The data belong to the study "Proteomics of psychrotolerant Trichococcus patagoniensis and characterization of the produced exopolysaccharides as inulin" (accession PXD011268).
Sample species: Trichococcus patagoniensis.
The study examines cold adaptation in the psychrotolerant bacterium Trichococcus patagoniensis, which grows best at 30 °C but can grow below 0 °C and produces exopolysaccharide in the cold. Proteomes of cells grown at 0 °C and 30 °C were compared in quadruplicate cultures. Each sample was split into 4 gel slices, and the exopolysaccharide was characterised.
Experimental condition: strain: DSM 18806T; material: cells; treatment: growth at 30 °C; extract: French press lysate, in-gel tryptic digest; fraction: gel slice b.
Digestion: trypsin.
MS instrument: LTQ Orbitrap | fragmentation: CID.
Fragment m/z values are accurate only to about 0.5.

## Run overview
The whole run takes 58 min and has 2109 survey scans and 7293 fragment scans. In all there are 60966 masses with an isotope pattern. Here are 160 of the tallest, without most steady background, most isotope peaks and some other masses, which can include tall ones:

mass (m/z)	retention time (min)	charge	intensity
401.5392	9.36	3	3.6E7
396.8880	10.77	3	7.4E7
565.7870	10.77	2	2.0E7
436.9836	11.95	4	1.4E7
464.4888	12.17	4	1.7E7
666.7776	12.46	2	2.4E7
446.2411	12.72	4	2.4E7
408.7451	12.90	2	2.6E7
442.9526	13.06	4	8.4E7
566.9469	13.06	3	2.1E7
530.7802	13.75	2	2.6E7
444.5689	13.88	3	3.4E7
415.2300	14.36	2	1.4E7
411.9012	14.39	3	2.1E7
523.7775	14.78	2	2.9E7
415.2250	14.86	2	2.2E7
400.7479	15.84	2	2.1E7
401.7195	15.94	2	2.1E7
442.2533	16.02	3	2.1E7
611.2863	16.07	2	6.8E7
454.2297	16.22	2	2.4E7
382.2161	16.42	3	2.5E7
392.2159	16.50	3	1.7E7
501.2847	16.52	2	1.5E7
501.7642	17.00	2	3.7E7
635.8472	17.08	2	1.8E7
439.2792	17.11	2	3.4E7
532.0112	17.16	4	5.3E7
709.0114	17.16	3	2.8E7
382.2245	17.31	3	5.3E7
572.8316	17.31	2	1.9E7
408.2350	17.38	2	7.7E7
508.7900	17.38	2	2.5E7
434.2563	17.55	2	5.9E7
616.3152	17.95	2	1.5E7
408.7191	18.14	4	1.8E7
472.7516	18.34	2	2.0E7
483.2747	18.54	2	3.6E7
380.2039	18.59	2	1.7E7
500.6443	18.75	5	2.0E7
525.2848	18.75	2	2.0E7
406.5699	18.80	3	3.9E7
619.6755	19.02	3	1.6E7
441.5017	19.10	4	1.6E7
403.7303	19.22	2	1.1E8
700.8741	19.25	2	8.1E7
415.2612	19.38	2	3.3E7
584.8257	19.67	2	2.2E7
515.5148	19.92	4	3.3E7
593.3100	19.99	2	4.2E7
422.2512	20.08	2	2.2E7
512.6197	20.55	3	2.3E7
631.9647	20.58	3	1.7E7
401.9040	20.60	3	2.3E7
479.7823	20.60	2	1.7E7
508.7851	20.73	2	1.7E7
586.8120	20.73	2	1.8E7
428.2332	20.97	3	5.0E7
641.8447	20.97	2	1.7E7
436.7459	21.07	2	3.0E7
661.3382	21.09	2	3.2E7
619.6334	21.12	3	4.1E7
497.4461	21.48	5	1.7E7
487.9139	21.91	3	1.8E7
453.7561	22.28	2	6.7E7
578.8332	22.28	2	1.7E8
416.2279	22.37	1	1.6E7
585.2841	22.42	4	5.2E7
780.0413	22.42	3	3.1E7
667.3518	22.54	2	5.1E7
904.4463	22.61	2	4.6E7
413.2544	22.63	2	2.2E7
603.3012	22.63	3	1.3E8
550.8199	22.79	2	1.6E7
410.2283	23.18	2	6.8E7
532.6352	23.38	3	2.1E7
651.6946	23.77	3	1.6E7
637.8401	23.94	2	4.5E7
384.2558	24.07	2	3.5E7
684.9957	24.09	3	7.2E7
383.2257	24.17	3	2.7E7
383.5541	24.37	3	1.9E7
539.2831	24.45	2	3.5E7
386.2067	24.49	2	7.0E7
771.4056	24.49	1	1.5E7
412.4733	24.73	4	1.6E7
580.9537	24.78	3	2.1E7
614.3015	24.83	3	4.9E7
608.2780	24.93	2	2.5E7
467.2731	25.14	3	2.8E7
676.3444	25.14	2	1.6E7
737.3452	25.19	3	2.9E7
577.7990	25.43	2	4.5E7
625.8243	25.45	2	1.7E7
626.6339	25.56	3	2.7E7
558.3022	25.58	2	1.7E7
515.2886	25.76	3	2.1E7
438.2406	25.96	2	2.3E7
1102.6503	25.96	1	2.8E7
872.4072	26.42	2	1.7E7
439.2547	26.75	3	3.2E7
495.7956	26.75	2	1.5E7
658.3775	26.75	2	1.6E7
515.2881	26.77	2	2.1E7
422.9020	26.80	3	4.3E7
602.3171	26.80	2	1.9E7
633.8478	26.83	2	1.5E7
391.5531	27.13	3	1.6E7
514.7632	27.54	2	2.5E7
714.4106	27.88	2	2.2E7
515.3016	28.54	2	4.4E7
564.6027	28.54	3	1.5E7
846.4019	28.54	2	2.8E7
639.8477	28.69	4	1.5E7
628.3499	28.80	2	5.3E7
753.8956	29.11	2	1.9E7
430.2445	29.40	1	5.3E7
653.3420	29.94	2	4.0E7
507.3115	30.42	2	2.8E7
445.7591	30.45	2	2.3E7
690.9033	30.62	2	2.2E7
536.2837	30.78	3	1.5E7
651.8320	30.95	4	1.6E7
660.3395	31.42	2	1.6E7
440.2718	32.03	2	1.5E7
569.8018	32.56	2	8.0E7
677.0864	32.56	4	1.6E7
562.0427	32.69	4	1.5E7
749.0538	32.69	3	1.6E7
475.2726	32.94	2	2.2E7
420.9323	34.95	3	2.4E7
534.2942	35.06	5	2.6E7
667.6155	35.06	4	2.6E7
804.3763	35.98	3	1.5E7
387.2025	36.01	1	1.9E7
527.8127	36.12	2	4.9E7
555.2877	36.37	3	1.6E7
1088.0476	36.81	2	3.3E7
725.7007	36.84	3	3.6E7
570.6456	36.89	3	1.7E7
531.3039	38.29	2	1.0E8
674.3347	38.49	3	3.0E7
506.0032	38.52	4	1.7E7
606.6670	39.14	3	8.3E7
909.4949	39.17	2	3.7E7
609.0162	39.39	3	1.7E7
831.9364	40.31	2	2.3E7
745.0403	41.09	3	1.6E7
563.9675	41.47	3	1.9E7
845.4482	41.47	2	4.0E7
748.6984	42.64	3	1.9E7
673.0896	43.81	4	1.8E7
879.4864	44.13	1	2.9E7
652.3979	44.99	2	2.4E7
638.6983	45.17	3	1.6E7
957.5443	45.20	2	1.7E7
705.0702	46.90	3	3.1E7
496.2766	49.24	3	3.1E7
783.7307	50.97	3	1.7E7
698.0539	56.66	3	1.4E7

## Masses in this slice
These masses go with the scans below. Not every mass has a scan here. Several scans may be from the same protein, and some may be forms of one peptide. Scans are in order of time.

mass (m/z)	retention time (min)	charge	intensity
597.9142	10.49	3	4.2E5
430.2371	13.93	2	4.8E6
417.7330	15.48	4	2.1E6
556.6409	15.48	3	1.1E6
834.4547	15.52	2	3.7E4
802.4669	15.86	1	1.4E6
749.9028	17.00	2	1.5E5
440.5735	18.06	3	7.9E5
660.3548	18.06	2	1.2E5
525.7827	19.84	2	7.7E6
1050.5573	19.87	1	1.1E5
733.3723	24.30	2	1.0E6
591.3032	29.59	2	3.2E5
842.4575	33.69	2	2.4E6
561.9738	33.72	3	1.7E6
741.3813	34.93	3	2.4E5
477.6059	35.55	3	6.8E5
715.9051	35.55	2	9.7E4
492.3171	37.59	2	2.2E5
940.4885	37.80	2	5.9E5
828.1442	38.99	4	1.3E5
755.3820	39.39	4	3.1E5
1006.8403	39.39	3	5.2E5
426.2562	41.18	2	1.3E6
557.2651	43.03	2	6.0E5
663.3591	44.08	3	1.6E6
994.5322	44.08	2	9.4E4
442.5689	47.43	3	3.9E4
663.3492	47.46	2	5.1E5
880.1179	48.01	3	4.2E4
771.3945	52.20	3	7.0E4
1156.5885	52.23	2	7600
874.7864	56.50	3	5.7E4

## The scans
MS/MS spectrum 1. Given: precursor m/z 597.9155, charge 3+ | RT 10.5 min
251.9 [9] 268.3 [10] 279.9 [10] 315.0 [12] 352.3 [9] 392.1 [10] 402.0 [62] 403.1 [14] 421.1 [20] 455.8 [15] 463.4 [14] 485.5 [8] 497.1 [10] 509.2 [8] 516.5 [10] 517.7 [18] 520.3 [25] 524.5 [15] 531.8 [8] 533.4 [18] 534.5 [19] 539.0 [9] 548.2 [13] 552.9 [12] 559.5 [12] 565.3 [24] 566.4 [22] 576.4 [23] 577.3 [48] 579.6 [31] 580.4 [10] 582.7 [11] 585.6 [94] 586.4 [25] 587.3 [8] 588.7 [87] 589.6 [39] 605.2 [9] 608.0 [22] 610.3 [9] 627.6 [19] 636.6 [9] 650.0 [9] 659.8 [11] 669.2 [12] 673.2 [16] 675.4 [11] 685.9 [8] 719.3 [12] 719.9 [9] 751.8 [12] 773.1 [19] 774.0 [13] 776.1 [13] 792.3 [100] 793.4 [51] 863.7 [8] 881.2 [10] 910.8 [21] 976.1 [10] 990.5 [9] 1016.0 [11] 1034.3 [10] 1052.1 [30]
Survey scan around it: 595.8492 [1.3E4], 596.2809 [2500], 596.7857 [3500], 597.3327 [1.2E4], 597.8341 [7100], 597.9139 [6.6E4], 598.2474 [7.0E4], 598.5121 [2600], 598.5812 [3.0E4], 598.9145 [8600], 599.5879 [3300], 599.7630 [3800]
Fragment matches: -
Possible identities: unassigned

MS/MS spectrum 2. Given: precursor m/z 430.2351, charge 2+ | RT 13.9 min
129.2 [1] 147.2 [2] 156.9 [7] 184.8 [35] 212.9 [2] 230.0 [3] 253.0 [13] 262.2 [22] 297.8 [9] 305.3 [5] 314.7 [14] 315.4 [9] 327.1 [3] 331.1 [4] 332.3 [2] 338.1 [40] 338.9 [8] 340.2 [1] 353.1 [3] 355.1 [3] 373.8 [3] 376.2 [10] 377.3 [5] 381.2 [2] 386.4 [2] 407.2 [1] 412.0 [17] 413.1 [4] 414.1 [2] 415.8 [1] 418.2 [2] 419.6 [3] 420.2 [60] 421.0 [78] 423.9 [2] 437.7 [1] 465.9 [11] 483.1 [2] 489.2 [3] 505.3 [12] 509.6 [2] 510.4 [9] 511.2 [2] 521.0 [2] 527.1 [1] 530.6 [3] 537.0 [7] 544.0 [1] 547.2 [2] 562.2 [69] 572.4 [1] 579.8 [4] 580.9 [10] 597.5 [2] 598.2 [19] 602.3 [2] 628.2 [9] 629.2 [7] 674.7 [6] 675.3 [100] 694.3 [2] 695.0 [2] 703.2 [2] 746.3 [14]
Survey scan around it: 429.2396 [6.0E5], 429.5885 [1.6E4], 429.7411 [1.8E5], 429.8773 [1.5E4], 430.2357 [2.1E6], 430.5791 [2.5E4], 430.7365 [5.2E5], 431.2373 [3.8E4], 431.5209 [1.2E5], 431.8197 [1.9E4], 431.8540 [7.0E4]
Fragment matches: 262.2 (y2+), 505.3 (y4+), 253.0 (y4++), 562.2 (y5+), 675.3 (y6+), 338.1 (y6++), 746.3 (y7+), 373.8 (y7++), 184.8 (b2+), 355.1 (b4+), 483.1 (b5+), 598.2 (b6+), 421.0 (precursor-H2O++)
Possible identities:
  IAIGQDSR, 0.99
Protein: Phosphomannomutase (C8U37_10129, A0A2T5IQT0)

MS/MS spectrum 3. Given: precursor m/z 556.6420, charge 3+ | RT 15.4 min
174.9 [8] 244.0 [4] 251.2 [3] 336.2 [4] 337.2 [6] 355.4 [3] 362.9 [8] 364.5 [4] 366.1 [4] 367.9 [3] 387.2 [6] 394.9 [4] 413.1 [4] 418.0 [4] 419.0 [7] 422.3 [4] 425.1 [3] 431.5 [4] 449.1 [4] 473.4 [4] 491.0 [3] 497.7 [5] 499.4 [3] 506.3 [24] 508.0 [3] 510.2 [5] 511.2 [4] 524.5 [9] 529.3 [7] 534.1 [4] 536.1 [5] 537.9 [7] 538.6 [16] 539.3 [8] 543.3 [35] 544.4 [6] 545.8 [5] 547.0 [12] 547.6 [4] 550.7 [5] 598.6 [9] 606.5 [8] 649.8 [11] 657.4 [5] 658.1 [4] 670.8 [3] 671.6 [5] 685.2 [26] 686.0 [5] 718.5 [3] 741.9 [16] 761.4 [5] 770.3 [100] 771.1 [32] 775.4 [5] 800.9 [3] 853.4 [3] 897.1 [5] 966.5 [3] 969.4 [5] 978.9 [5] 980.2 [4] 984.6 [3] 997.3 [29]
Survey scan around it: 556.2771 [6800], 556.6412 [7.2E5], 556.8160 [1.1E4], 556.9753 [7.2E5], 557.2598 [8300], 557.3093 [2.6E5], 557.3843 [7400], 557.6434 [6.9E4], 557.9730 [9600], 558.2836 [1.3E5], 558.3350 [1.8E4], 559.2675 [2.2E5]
Fragment matches: 174.9 (y1+), 543.3 (y5+), 449.1 (y8++), 506.3 (y9++), 606.5 (y11++), 649.8 (y12++), 685.2 (y13++), 741.9 (y14++), 770.3 (y15++), 997.3 (b10+), 544.4 (y5+ isotope)
Possible identities:
  KGIASAENPEKPLTGR, 0.99
Protein: Phosphomannomutase (C8U37_10129, A0A2T5IQT0)

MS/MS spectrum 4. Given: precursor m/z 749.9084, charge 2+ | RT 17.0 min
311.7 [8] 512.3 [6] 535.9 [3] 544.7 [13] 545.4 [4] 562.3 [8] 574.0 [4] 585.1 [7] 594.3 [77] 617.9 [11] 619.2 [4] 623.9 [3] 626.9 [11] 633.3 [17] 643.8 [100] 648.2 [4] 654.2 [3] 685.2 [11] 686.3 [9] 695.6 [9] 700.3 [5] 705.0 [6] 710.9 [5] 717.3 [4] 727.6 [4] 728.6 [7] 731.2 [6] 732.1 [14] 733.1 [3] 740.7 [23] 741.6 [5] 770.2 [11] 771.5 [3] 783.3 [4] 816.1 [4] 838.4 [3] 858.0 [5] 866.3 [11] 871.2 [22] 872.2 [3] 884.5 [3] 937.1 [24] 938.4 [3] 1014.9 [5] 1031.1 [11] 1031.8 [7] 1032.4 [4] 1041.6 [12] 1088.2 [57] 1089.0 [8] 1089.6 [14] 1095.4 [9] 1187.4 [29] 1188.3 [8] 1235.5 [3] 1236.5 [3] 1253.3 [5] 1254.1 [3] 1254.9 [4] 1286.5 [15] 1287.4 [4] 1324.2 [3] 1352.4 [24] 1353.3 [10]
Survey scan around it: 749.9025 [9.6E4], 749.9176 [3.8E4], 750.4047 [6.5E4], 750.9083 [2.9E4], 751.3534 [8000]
Fragment matches: 562.3 (y6+), 633.3 (y7+), 770.2 (y8+), 871.2 (y9+), 1031.1 (y10+), 1088.2 (y11+), 544.7 (y11++), 1187.4 (y12+), 594.3 (y12++), 1286.5 (y13+), 643.8 (y13++), 700.3 (y14++), 866.3 (b8+), 1095.4 (b11+), 1253.3 (b13+), 1352.4 (b14+), 1235.5 (b13-H2O+), 838.4 (a8+), 740.7 (precursor-H2O++), 872.2 (y9+ isotope), 1188.3 (y12+ isotope), 1287.4 (y13+ isotope), 1353.3 (b14+ isotope)
Possible identities:
  VIVVGC(cam)THAGTSAVK, 0.99
Protein: NADPH-dependent 2,4-dienoyl-CoA reductase/sulfur reductase-like enzyme (C8U37_10186, A0A2T5IR02)

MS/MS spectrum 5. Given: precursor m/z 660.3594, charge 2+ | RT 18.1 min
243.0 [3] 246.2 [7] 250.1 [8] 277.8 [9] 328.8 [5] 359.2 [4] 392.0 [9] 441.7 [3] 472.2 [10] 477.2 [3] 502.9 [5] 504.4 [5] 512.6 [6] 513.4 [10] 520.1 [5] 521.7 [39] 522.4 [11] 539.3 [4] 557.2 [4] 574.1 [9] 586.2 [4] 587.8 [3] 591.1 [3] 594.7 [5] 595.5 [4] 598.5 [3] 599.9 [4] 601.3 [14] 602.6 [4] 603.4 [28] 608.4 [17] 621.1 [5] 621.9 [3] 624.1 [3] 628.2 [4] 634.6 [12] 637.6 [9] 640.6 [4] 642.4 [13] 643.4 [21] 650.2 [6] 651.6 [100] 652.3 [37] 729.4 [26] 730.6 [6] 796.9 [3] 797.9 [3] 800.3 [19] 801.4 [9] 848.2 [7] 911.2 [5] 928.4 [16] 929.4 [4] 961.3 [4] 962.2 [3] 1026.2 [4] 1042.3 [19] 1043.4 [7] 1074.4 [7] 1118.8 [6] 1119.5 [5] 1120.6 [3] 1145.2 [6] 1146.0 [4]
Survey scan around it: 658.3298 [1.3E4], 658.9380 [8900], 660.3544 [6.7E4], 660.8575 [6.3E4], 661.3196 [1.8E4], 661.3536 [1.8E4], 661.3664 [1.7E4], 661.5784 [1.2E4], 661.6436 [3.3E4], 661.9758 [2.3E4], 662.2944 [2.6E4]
Fragment matches: 246.2 (y2+), 359.2 (y3+), 472.2 (y4+), 601.3 (y5+), 729.4 (y6+), 800.3 (y7+), 928.4 (y8+), 521.7 (y9++), 603.4 (y10++), 392.0 (b3+), 520.1 (b4+), 591.1 (b5+), 848.2 (b7+), 961.3 (b8+), 1074.4 (b9+), 574.1 (b5-NH3+), 250.1 (a2+), 651.6 (precursor-H2O++), 652.3 (precursor-NH3++), 730.6 (y6+ isotope), 801.4 (y7+ isotope), 929.4 (y8+ isotope)
Possible identities:
  NYNQAKEIIAR, 0.99
Protein: NADPH-dependent 2,4-dienoyl-CoA reductase/sulfur reductase-like enzyme (C8U37_10186, A0A2T5IR02)

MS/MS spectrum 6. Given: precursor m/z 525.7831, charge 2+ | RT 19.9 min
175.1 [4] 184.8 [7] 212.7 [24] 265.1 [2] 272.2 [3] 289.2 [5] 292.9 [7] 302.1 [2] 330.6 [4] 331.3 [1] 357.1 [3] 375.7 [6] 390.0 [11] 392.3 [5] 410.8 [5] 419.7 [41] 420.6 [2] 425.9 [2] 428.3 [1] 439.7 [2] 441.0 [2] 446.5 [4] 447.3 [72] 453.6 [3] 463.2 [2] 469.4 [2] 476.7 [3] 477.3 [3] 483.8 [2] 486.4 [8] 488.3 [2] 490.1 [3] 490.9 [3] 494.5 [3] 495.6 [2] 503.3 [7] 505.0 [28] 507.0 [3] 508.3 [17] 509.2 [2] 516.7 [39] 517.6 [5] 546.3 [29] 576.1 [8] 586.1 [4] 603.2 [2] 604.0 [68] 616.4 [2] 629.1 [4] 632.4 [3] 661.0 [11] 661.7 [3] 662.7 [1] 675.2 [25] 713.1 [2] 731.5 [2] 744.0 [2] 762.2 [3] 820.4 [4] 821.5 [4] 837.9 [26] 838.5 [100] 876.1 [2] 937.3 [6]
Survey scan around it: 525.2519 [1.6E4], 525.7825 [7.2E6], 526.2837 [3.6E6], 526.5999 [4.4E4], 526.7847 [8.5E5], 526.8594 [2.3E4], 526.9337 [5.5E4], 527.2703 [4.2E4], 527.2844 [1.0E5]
Fragment matches: 175.1 (y1+), 289.2 (y2+), 390.0 (y3+), 447.3 (y4+), 546.3 (y5+), 675.2 (y6+), 838.5 (y7+), 419.7 (y7++), 937.3 (y8+), 505.0 (b4+), 604.0 (b5+), 661.0 (b6+), 762.2 (b7+), 820.4 (y7-H2O+), 586.1 (b5-H2O+), 576.1 (a5+), 516.7 (precursor-H2O++)
Possible identities:
  LVYEVGTNR, 0.99
Protein: NADPH-dependent 2,4-dienoyl-CoA reductase/sulfur reductase-like enzyme (C8U37_10186, A0A2T5IR02)

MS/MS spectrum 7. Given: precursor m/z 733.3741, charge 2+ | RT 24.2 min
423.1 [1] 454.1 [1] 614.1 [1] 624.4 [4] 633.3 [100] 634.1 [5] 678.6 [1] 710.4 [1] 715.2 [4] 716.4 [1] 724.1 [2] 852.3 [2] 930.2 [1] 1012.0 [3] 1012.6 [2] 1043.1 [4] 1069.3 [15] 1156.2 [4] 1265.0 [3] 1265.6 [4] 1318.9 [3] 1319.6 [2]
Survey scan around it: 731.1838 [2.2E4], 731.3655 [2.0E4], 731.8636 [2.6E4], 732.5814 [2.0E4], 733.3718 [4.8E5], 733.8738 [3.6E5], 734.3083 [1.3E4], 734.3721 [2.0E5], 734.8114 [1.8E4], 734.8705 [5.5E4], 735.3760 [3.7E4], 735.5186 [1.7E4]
Fragment matches: 423.1 (y3+), 852.3 (y7+), 1012.6 (y8+), 1069.3 (y9+), 1265.6 (y11+), 633.3 (y11++), 454.1 (b5+), 614.1 (b6+), 715.2 (b7+), 930.2 (b9+), 1043.1 (b10+), 1156.2 (b11+), 1319.6 (b12+), 624.4 (y11-H2O++), 724.1 (precursor-H2O++), 716.4 (b7+ isotope)
Possible identities:
  AEPVGC(cam)TNTILYK, 0.99
Protein: Probable manganese-dependent inorganic pyrophosphatase (ppaC, A0A2T5IKW1)

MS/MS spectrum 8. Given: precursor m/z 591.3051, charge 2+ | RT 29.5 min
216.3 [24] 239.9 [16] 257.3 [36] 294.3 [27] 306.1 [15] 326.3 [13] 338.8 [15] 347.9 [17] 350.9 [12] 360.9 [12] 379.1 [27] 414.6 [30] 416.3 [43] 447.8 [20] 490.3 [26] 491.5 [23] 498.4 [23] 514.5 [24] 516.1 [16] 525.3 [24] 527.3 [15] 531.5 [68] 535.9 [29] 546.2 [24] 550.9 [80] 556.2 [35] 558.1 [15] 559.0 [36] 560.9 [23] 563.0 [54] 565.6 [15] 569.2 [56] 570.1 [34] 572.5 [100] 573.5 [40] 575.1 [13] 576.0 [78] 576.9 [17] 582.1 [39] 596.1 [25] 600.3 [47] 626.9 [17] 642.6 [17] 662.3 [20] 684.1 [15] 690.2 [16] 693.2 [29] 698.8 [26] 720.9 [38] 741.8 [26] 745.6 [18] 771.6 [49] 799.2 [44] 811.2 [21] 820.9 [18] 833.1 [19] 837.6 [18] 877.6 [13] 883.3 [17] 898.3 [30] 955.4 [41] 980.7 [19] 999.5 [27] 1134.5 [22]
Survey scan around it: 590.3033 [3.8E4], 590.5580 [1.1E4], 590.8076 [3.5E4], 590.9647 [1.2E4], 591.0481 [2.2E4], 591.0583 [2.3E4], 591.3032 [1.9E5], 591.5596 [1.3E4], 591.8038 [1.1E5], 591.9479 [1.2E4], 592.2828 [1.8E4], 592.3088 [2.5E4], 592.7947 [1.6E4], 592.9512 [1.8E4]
Fragment matches: -
Possible identities: not identified

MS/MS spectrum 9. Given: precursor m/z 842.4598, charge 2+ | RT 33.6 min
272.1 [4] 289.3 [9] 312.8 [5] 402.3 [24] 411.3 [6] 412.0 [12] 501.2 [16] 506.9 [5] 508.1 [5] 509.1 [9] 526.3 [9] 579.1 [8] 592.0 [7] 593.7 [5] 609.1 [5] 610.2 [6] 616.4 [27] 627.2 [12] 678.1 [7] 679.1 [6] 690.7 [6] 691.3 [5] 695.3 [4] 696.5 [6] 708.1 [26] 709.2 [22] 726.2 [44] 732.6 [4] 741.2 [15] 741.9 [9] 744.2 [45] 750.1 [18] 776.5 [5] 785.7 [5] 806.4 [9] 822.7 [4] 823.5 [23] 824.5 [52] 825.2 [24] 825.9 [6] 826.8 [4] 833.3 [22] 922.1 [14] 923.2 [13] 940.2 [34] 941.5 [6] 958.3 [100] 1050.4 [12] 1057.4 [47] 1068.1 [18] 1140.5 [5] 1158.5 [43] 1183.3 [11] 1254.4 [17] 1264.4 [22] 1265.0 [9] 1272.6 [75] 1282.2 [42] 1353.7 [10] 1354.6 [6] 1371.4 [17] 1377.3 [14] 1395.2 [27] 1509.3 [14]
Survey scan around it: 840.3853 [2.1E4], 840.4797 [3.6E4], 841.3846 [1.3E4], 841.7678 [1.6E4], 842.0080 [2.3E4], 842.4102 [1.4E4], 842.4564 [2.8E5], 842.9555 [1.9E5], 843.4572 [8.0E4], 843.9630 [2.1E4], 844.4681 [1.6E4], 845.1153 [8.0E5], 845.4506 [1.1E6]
Fragment matches: 402.3 (y3+), 501.2 (y4+), 616.4 (y5+), 744.2 (y6+), 958.3 (y8+), 1057.4 (y9+), 1158.5 (y10+), 1272.6 (y11+), 1371.4 (y12+), 785.7 (y14++), 312.8 (b3+), 412.0 (b4+), 526.3 (b5+), 627.2 (b6+), 726.2 (b7+), 940.2 (b9+), 1183.3 (b11+), 1282.2 (b12+), 272.1 (y2-NH3+), 825.2 (y7-H2O+), 1140.5 (y10-H2O+), 741.2 (y13-H2O++), 508.1 (b5-H2O+), 509.1 (b5-NH3+), 609.1 (b6-H2O+), 610.2 (b6-NH3+), 708.1 (b7-H2O+), 1050.4 (b10-H2O+), 1264.4 (b12-H2O+), 1254.4 (y11-H2O+ or a12+), 833.3 (precursor-H2O++)
Possible identities:
  IAQVNTVDVQDVLNR, 0.99
Protein: Probable manganese-dependent inorganic pyrophosphatase (ppaC, A0A2T5IKW1)

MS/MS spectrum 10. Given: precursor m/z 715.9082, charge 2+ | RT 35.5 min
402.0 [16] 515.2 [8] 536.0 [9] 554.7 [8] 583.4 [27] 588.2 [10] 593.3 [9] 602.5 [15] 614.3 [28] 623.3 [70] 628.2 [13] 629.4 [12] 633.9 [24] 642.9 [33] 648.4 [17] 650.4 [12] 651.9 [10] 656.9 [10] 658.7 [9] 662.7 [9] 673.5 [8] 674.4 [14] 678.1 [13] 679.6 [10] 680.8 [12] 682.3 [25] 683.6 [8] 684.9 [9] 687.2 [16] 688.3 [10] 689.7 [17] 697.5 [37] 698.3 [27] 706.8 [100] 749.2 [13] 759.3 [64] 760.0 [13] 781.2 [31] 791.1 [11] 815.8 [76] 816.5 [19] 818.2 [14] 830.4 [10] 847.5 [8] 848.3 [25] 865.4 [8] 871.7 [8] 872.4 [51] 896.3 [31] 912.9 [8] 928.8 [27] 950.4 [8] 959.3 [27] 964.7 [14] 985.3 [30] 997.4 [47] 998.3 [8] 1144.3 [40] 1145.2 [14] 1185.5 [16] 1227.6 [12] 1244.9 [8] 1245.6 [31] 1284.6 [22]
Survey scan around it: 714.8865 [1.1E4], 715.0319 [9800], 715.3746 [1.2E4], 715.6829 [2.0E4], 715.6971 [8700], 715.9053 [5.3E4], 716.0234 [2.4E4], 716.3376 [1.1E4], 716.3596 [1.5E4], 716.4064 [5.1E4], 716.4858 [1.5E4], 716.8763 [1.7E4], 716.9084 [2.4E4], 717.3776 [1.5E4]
Fragment matches: 682.3 (y6+), 781.2 (y7+), 896.3 (y8+), 997.4 (y9+), 1245.6 (y11+), 623.3 (y11++), 749.2 (b7+), 848.3 (b8+), 985.3 (b9+), 1185.5 (b11+), 593.3 (b11++), 1284.6 (b12+), 642.9 (b12++), 1227.6 (y11-H2O+), 706.8 (precursor-H2O++), 998.3 (y9+ isotope)
Possible identities:
  GKTFTDVVHSLVK, 0.99
Protein: UDP-N-acetylmuramoylalanine--D-glutamate ligase (murD, A0A2T5IR27)

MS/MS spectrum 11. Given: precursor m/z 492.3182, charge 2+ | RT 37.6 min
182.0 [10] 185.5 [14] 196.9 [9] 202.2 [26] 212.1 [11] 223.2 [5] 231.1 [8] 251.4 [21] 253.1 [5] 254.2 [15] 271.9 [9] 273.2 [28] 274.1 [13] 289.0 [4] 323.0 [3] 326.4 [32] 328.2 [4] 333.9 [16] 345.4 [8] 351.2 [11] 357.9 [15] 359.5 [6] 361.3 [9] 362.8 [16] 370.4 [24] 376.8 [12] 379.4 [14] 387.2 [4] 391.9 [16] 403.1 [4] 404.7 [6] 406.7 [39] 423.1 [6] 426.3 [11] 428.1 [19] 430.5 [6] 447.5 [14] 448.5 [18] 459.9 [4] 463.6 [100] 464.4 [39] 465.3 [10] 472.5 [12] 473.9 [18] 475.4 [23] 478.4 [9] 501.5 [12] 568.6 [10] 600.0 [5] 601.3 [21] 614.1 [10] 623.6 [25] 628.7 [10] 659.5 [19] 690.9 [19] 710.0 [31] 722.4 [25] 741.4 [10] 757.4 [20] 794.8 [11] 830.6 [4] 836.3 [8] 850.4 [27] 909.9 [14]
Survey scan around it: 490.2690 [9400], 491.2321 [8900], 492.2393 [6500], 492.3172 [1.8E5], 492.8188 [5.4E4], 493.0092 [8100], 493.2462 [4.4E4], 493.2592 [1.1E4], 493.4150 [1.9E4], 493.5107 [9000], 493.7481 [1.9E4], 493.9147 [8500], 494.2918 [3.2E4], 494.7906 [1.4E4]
Fragment matches: -
Possible identities: no confident match

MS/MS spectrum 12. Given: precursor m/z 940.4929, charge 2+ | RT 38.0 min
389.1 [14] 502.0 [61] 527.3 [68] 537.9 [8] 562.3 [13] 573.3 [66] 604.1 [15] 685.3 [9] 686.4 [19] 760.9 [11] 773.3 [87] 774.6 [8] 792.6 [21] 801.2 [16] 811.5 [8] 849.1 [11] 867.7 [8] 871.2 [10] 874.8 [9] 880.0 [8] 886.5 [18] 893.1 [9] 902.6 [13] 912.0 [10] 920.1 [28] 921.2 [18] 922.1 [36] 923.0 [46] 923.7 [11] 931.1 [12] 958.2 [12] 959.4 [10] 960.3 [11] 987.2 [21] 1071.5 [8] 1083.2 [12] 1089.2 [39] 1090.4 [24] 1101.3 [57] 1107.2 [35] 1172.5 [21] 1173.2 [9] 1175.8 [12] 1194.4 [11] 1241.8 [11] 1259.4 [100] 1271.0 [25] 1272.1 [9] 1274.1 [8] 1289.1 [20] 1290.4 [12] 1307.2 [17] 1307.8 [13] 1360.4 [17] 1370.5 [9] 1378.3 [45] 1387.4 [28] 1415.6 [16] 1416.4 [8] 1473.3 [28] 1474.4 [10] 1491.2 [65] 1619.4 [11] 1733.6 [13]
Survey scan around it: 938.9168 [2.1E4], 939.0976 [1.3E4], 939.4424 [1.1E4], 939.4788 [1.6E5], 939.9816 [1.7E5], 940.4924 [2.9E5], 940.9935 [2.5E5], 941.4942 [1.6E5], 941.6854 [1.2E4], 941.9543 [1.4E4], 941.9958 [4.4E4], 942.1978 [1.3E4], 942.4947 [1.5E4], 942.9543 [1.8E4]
Fragment matches: 389.1 (y3+), 502.0 (y4+), 573.3 (y5+), 686.4 (y6+), 773.3 (y7+), 987.2 (y9+), 1101.3 (y10+), 1172.5 (y11+), 1259.4 (y12+), 1387.4 (y13+), 801.2 (y15++), 893.1 (b8+), 1107.2 (b10+), 1194.4 (b11+), 1378.3 (b13+), 1619.4 (b15+), 1733.6 (b16+), 1370.5 (y13-NH3+), 604.1 (b5-NH3+), 760.9 (b7-H2O+), 1089.2 (b10-H2O+), 1290.4 (b12-NH3+), 1360.4 (b13-H2O+), 931.1 (precursor-H2O++), 1090.4 (b10-H2O+ isotope)
Possible identities:
  YDITQSANTLSLAIQNK, 0.99
Protein: NADPH-dependent 2,4-dienoyl-CoA reductase/sulfur reductase-like enzyme (C8U37_10186, A0A2T5IR02)

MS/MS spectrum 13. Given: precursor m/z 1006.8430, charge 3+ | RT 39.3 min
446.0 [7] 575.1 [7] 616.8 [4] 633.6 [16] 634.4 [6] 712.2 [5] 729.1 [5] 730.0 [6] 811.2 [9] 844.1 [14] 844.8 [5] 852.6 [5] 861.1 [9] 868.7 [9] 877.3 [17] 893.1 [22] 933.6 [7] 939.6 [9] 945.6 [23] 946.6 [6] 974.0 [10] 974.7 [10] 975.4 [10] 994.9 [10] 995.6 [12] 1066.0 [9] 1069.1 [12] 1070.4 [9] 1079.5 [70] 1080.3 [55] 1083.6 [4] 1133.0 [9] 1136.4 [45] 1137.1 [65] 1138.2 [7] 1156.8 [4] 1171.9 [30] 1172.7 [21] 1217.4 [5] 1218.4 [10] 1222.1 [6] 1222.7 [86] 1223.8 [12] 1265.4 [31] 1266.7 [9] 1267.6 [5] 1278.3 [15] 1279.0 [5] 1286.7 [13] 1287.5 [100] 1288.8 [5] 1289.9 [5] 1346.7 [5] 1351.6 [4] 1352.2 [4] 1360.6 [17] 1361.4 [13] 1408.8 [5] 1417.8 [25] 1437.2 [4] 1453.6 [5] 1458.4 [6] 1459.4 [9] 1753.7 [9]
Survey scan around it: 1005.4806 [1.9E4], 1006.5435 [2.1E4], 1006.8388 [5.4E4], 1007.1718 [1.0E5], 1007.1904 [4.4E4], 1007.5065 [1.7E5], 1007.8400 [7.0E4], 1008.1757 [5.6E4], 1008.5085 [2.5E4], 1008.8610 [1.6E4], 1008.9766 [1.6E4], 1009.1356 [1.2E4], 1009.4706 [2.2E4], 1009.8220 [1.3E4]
Relative to scan 7, this peptide measures about 1552.77 Da heavier. Shared peaks include that scan's y7+, y11+ and y11++.
Fragment matches: 852.6 (y7+), 1265.4 (y11+), 633.6 (y11++), 811.2 (y14++), 893.1 (y15++), 974.7 (y16++), 1079.5 (y18++), 1137.1 (y19++), 1171.9 (y20++), 1222.7 (y21++), 1287.5 (y22++), 1360.6 (y23++), 1417.8 (y24++), 945.6 (y24+++), 1453.6 (y25++), 575.1 (b5+), 1753.7 (b15+), 877.3 (b15++), 975.4 (b17++), 1278.3 (y22-H2O++), 1351.6 (y23-H2O++), 1408.8 (y24-H2O++), 994.9 (b18-H2O++)
Possible identities:
  IANFETANPLYYRAEPVGC(cam)TNTILYK, 0.99
Protein: Probable manganese-dependent inorganic pyrophosphatase (ppaC, A0A2T5IKW1)

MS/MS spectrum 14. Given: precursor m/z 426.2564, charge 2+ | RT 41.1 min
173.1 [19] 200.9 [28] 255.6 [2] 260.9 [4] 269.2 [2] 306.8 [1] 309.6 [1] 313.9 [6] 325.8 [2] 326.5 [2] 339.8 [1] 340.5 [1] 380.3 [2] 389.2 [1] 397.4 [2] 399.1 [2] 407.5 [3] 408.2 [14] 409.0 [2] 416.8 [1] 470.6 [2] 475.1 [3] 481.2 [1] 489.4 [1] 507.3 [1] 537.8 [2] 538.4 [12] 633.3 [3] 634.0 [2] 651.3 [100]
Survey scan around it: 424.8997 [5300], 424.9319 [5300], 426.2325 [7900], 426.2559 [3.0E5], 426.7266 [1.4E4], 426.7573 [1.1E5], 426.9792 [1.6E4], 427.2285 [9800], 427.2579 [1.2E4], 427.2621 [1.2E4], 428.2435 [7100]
Fragment matches: 538.4 (y4+), 651.3 (y5+), 200.9 (b2+), 633.3 (y5-H2O+), 173.1 (a2+)
Possible identities:
  TVLPFFK, 0.70
Protein: Phosphomannomutase (C8U37_10129, A0A2T5IQT0), if the peptide is right

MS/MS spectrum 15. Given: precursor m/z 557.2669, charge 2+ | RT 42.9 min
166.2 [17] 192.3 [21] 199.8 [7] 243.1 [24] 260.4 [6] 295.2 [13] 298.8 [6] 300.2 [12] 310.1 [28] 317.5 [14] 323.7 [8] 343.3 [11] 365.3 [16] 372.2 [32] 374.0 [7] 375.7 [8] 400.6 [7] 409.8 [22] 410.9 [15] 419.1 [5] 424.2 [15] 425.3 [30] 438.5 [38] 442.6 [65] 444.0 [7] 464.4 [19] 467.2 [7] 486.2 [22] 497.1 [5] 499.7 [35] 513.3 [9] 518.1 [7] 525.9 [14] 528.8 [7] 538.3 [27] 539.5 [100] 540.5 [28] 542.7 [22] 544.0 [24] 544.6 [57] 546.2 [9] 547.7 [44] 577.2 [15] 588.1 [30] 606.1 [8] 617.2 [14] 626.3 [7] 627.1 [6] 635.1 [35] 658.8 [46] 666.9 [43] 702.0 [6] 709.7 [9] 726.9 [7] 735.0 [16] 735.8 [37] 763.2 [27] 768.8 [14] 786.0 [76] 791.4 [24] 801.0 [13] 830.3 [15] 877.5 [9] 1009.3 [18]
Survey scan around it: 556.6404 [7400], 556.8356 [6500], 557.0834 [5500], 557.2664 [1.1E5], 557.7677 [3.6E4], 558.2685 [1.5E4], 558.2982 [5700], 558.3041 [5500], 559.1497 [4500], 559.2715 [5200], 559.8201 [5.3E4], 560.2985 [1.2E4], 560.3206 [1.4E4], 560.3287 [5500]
Fragment matches: 166.2 (y1+), 588.1 (b7+), 295.2 (y2-H2O+)
Possible identities:
  ASGDGVTNVFF, 0.55
Protein: LysM domain-containing protein (C8U37_1259, A0A2T5IAV2), if the peptide is right

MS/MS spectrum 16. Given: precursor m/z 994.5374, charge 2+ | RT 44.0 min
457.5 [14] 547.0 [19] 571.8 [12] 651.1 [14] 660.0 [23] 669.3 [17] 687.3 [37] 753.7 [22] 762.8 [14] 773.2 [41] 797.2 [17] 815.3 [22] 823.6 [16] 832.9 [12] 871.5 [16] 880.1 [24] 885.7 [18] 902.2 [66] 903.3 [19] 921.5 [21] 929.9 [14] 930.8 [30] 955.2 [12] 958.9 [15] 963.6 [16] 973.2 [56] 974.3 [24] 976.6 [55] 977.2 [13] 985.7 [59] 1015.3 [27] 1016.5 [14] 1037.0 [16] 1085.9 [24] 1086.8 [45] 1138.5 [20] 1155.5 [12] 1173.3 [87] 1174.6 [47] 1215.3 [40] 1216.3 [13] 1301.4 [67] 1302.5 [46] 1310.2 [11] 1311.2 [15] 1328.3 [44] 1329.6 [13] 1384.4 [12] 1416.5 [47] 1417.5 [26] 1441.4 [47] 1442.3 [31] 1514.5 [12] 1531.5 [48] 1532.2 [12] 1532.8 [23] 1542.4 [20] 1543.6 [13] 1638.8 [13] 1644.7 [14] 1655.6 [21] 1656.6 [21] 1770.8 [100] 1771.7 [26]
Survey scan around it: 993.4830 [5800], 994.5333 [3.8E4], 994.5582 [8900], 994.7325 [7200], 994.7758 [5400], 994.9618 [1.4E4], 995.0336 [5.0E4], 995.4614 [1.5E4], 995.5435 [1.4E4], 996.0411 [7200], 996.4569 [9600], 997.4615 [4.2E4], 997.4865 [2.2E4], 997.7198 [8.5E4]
Fragment matches: 547.0 (y5+), 660.0 (y6+), 773.2 (y7+), 973.2 (y9+), 1173.3 (y11+), 1301.4 (y12+), 651.1 (y12++), 1416.5 (y13+), 1531.5 (y14+), 1644.7 (y15+), 958.9 (y18++), 571.8 (b6+), 687.3 (b7+), 815.3 (b8+), 1015.3 (b10+), 1215.3 (b12+), 1328.3 (b13+), 1441.4 (b14+), 1542.4 (b15+), 1655.6 (b16+), 1770.8 (b17+), 797.2 (b8-H2O+), 902.2 (y8+ or b9+), 921.5 (b18++ or y17-H2O++), 1514.5 (y14-NH3+ or a15+), 985.7 (precursor-H2O++), 974.3 (y9+ isotope), 1216.3 (b12+ isotope), 1302.5 (y12+ isotope), 1417.5 (y13+ isotope), 1442.3 (b14+ isotope), 1656.6 (b16+ isotope), 1771.7 (b17+ isotope)
Possible identities:
  AGTNLDDKSIAELLTLDAK, 0.99
Protein: Probable manganese-dependent inorganic pyrophosphatase (ppaC, A0A2T5IKW1)

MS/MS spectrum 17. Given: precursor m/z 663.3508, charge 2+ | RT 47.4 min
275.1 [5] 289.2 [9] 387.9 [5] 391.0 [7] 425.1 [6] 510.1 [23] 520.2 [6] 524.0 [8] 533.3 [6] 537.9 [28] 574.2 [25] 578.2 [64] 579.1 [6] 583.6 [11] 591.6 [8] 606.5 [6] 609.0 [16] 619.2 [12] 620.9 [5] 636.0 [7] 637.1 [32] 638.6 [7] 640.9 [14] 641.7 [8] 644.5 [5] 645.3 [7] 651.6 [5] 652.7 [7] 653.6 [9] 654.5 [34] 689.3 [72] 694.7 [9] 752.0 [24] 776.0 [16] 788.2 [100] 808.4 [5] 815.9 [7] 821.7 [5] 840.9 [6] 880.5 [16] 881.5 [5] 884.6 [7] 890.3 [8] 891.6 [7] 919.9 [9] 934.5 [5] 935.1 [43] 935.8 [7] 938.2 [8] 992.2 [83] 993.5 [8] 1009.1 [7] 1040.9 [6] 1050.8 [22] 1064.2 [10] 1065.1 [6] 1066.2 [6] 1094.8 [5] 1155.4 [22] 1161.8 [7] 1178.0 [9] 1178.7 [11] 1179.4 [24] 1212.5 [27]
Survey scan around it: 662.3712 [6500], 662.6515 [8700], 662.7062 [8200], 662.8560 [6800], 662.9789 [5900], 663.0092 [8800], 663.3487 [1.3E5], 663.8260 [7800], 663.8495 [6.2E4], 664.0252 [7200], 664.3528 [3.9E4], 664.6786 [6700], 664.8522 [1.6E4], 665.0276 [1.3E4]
Fragment matches: 275.1 (y2+), 387.9 (y3+), 574.2 (y4+), 689.3 (y5+), 788.2 (y6+), 935.1 (y7+), 992.2 (y8+), 1155.4 (y9+), 578.2 (y9++), 1212.5 (y10+), 391.0 (b4+), 537.9 (b5+), 637.1 (b6+), 752.0 (b7+), 938.2 (b8+), 1179.4 (b10+), 520.2 (b5-H2O+), 619.2 (b6-H2O+), 510.1 (a5+), 654.5 (precursor-H2O++)
Possible identities:
  IGYGFVDWLQK, 0.99
Protein: Phosphomannomutase (C8U37_10129, A0A2T5IQT0)

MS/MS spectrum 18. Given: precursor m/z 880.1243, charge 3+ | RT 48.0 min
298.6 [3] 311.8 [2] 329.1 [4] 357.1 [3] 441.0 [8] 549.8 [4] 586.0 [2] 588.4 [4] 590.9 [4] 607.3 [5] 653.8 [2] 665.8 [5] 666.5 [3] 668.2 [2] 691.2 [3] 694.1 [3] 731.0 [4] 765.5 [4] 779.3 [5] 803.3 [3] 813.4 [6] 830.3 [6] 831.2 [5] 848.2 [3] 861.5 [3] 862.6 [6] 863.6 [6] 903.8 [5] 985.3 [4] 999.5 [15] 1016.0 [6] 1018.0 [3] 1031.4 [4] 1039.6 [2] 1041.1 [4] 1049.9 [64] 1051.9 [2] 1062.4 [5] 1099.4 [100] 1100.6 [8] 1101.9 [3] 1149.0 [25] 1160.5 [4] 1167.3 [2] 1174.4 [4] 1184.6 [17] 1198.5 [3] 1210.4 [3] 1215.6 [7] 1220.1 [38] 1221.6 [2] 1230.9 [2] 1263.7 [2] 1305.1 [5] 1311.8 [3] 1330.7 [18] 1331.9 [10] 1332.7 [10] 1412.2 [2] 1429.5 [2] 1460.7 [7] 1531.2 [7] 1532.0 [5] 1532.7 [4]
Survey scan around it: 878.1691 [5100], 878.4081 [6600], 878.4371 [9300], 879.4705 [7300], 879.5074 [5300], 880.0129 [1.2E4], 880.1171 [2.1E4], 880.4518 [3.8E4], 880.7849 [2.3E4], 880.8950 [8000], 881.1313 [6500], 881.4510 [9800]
Fragment matches: 861.5 (y15++), 999.5 (y17++), 1049.9 (y18++), 1099.4 (y19++), 1149.0 (y20++), 1184.6 (y21++), 1220.1 (y22++)
Possible identities:
  AQAAVVTEM(ox)DLLSTYAADLQDKIR, 0.90
Protein: Phosphomannomutase (C8U37_10129, A0A2T5IQT0)

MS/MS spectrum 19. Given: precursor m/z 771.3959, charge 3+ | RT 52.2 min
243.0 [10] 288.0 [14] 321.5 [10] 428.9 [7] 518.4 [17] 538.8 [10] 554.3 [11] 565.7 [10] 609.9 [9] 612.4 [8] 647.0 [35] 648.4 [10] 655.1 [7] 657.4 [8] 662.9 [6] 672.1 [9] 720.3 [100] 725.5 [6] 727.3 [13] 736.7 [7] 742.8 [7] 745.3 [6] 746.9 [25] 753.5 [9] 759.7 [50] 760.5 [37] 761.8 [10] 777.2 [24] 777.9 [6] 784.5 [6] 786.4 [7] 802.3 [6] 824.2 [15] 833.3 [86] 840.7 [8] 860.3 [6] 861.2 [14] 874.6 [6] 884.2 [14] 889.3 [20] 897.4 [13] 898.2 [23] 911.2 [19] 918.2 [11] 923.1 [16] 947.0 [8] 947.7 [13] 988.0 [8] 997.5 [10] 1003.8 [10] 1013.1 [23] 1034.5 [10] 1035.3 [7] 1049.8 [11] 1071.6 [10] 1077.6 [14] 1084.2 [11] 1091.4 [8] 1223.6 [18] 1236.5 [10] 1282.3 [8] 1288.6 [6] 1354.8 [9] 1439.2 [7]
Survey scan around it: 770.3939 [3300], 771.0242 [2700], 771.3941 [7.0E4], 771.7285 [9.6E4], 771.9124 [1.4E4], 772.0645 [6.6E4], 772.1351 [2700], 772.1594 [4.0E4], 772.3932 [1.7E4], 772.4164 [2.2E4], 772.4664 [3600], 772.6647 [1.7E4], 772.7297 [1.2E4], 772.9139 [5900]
Fragment matches: 288.0 (y2+), 518.4 (y4+), 647.0 (y5+), 1236.5 (y10+), 727.3 (y12++), 784.5 (y13++), 840.7 (y14++), 745.3 (b6+), 947.7 (b8+), 538.8 (b9++), 1223.6 (b10+), 612.4 (b10++), 662.9 (b11++), 720.3 (b12++), 777.2 (b13++), 833.3 (b14++), 898.2 (b15++), 1013.1 (b17++), 1071.6 (y9-H2O+), 609.9 (y10-H2O++)
Possible identities:
  ILNKYLDSEFTDILEDDLR, 0.99
Protein: NADPH-dependent 2,4-dienoyl-CoA reductase/sulfur reductase-like enzyme (C8U37_10186, A0A2T5IR02)

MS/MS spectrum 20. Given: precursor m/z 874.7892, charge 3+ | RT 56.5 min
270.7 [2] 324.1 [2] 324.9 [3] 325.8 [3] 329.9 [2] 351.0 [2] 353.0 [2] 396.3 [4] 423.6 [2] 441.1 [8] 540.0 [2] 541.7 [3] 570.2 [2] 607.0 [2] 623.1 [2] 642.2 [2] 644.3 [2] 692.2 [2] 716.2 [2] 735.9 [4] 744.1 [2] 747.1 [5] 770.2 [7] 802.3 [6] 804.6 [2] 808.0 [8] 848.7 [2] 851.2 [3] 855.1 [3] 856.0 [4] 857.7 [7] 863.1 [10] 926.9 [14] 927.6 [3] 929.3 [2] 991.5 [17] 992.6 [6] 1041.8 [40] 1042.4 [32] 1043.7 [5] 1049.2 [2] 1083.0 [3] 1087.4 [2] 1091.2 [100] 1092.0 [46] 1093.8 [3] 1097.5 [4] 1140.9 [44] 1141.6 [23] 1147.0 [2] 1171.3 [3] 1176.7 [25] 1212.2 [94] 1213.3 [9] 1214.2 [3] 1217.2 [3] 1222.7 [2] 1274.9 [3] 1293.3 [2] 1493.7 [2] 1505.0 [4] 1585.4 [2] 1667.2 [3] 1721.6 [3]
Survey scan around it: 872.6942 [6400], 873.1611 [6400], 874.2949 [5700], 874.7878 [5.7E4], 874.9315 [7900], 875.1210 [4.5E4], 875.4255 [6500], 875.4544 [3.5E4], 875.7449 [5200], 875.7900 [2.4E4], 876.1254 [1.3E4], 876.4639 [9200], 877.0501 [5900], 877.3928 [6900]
Against scan 18, the neutral mass is about 16.01 Da lighter. Shifted by that mass, divided by the ion's charge: scan 18's y17++ to 991.5, y18++ to 1041.8, y19++ to 1091.2, y20++ to 1140.9, y21++ to 1176.7.
Fragment matches: 1493.7 (y13+), 926.9 (y16++), 991.5 (y17++), 1041.8 (y18++), 1091.2 (y19++), 1140.9 (y20++), 1176.7 (y21++), 1212.2 (y22++), 851.2 (y23+++), 441.1 (b5+)
Possible identities:
  AQAAVVTEMDLLSTYAADLQDKIR, 0.90
Protein: Phosphomannomutase (C8U37_10129, A0A2T5IQT0)

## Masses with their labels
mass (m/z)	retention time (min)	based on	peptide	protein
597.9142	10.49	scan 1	unknown	-
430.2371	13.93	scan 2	IAIGQDSR	Phosphomannomutase (A0A2T5IQT0)
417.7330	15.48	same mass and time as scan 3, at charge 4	KGIASAENPEKPLTGR	Phosphomannomutase (A0A2T5IQT0)
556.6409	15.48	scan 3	KGIASAENPEKPLTGR	Phosphomannomutase (A0A2T5IQT0)
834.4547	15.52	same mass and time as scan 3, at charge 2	KGIASAENPEKPLTGR	Phosphomannomutase (A0A2T5IQT0)
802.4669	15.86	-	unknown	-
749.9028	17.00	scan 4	VIVVGC(cam)THAGTSAVK	NADPH-dependent 2,4-dienoyl-CoA reductase/sulfur reductase-like enzyme (A0A2T5IR02)
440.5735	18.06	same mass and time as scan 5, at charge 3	NYNQAKEIIAR	NADPH-dependent 2,4-dienoyl-CoA reductase/sulfur reductase-like enzyme (A0A2T5IR02)
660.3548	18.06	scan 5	NYNQAKEIIAR	NADPH-dependent 2,4-dienoyl-CoA reductase/sulfur reductase-like enzyme (A0A2T5IR02)
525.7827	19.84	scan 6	LVYEVGTNR	NADPH-dependent 2,4-dienoyl-CoA reductase/sulfur reductase-like enzyme (A0A2T5IR02)
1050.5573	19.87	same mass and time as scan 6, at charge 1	LVYEVGTNR	NADPH-dependent 2,4-dienoyl-CoA reductase/sulfur reductase-like enzyme (A0A2T5IR02)
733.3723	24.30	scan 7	AEPVGC(cam)TNTILYK	ppaC
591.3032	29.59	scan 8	unknown	-
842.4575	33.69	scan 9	IAQVNTVDVQDVLNR	ppaC
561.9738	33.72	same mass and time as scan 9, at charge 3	IAQVNTVDVQDVLNR	ppaC
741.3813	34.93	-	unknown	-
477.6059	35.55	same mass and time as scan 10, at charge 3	GKTFTDVVHSLVK	murD
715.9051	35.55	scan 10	GKTFTDVVHSLVK	murD
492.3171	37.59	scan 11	unknown	-
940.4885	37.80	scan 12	YDITQSANTLSLAIQNK	NADPH-dependent 2,4-dienoyl-CoA reductase/sulfur reductase-like enzyme (A0A2T5IR02)
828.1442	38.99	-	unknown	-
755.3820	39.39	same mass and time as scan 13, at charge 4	IANFETANPLYYRAEPVGC(cam)TNTILYK	ppaC
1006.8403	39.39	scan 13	IANFETANPLYYRAEPVGC(cam)TNTILYK	ppaC
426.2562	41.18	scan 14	TVLPFFK (uncertain)	Phosphomannomutase (A0A2T5IQT0), if the peptide is right
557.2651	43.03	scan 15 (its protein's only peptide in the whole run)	ASGDGVTNVFF (uncertain)	LysM domain-containing protein (A0A2T5IAV2), if the peptide is right (rests on one peptide)
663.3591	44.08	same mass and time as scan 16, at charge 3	AGTNLDDKSIAELLTLDAK	ppaC
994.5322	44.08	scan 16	AGTNLDDKSIAELLTLDAK	ppaC
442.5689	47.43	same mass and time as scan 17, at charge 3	IGYGFVDWLQK	Phosphomannomutase (A0A2T5IQT0)
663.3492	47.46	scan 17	IGYGFVDWLQK	Phosphomannomutase (A0A2T5IQT0)
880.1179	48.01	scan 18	AQAAVVTEM(ox)DLLSTYAADLQDKIR	Phosphomannomutase (A0A2T5IQT0)
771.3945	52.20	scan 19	ILNKYLDSEFTDILEDDLR	NADPH-dependent 2,4-dienoyl-CoA reductase/sulfur reductase-like enzyme (A0A2T5IR02)
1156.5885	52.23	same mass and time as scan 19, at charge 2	ILNKYLDSEFTDILEDDLR	NADPH-dependent 2,4-dienoyl-CoA reductase/sulfur reductase-like enzyme (A0A2T5IR02)
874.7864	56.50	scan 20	AQAAVVTEMDLLSTYAADLQDKIR	Phosphomannomutase (A0A2T5IQT0)

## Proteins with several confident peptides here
- Scans 2, 3, 17, 18 and 20: 4 peptides of Phosphomannomutase (C8U37_10129, A0A2T5IQT0). These scans cover residues 38-48, 62-69 and 162-201 of its 511 residues. Scan 14 may belong here too.
- Scans 4, 5, 6, 12 and 19: 5 peptides of NADPH-dependent 2,4-dienoyl-CoA reductase/sulfur reductase-like enzyme (C8U37_10186, A0A2T5IR02). These scans cover residues 3-17, 133-143, 182-200, 377-385 and 395-411 of its 452 residues.
- Scans 7, 9, 13 and 16: 4 peptides of Probable manganese-dependent inorganic pyrophosphatase (ppaC, A0A2T5IKW1). These scans cover residues 100-125, 187-205 and 216-230 of its 309 residues.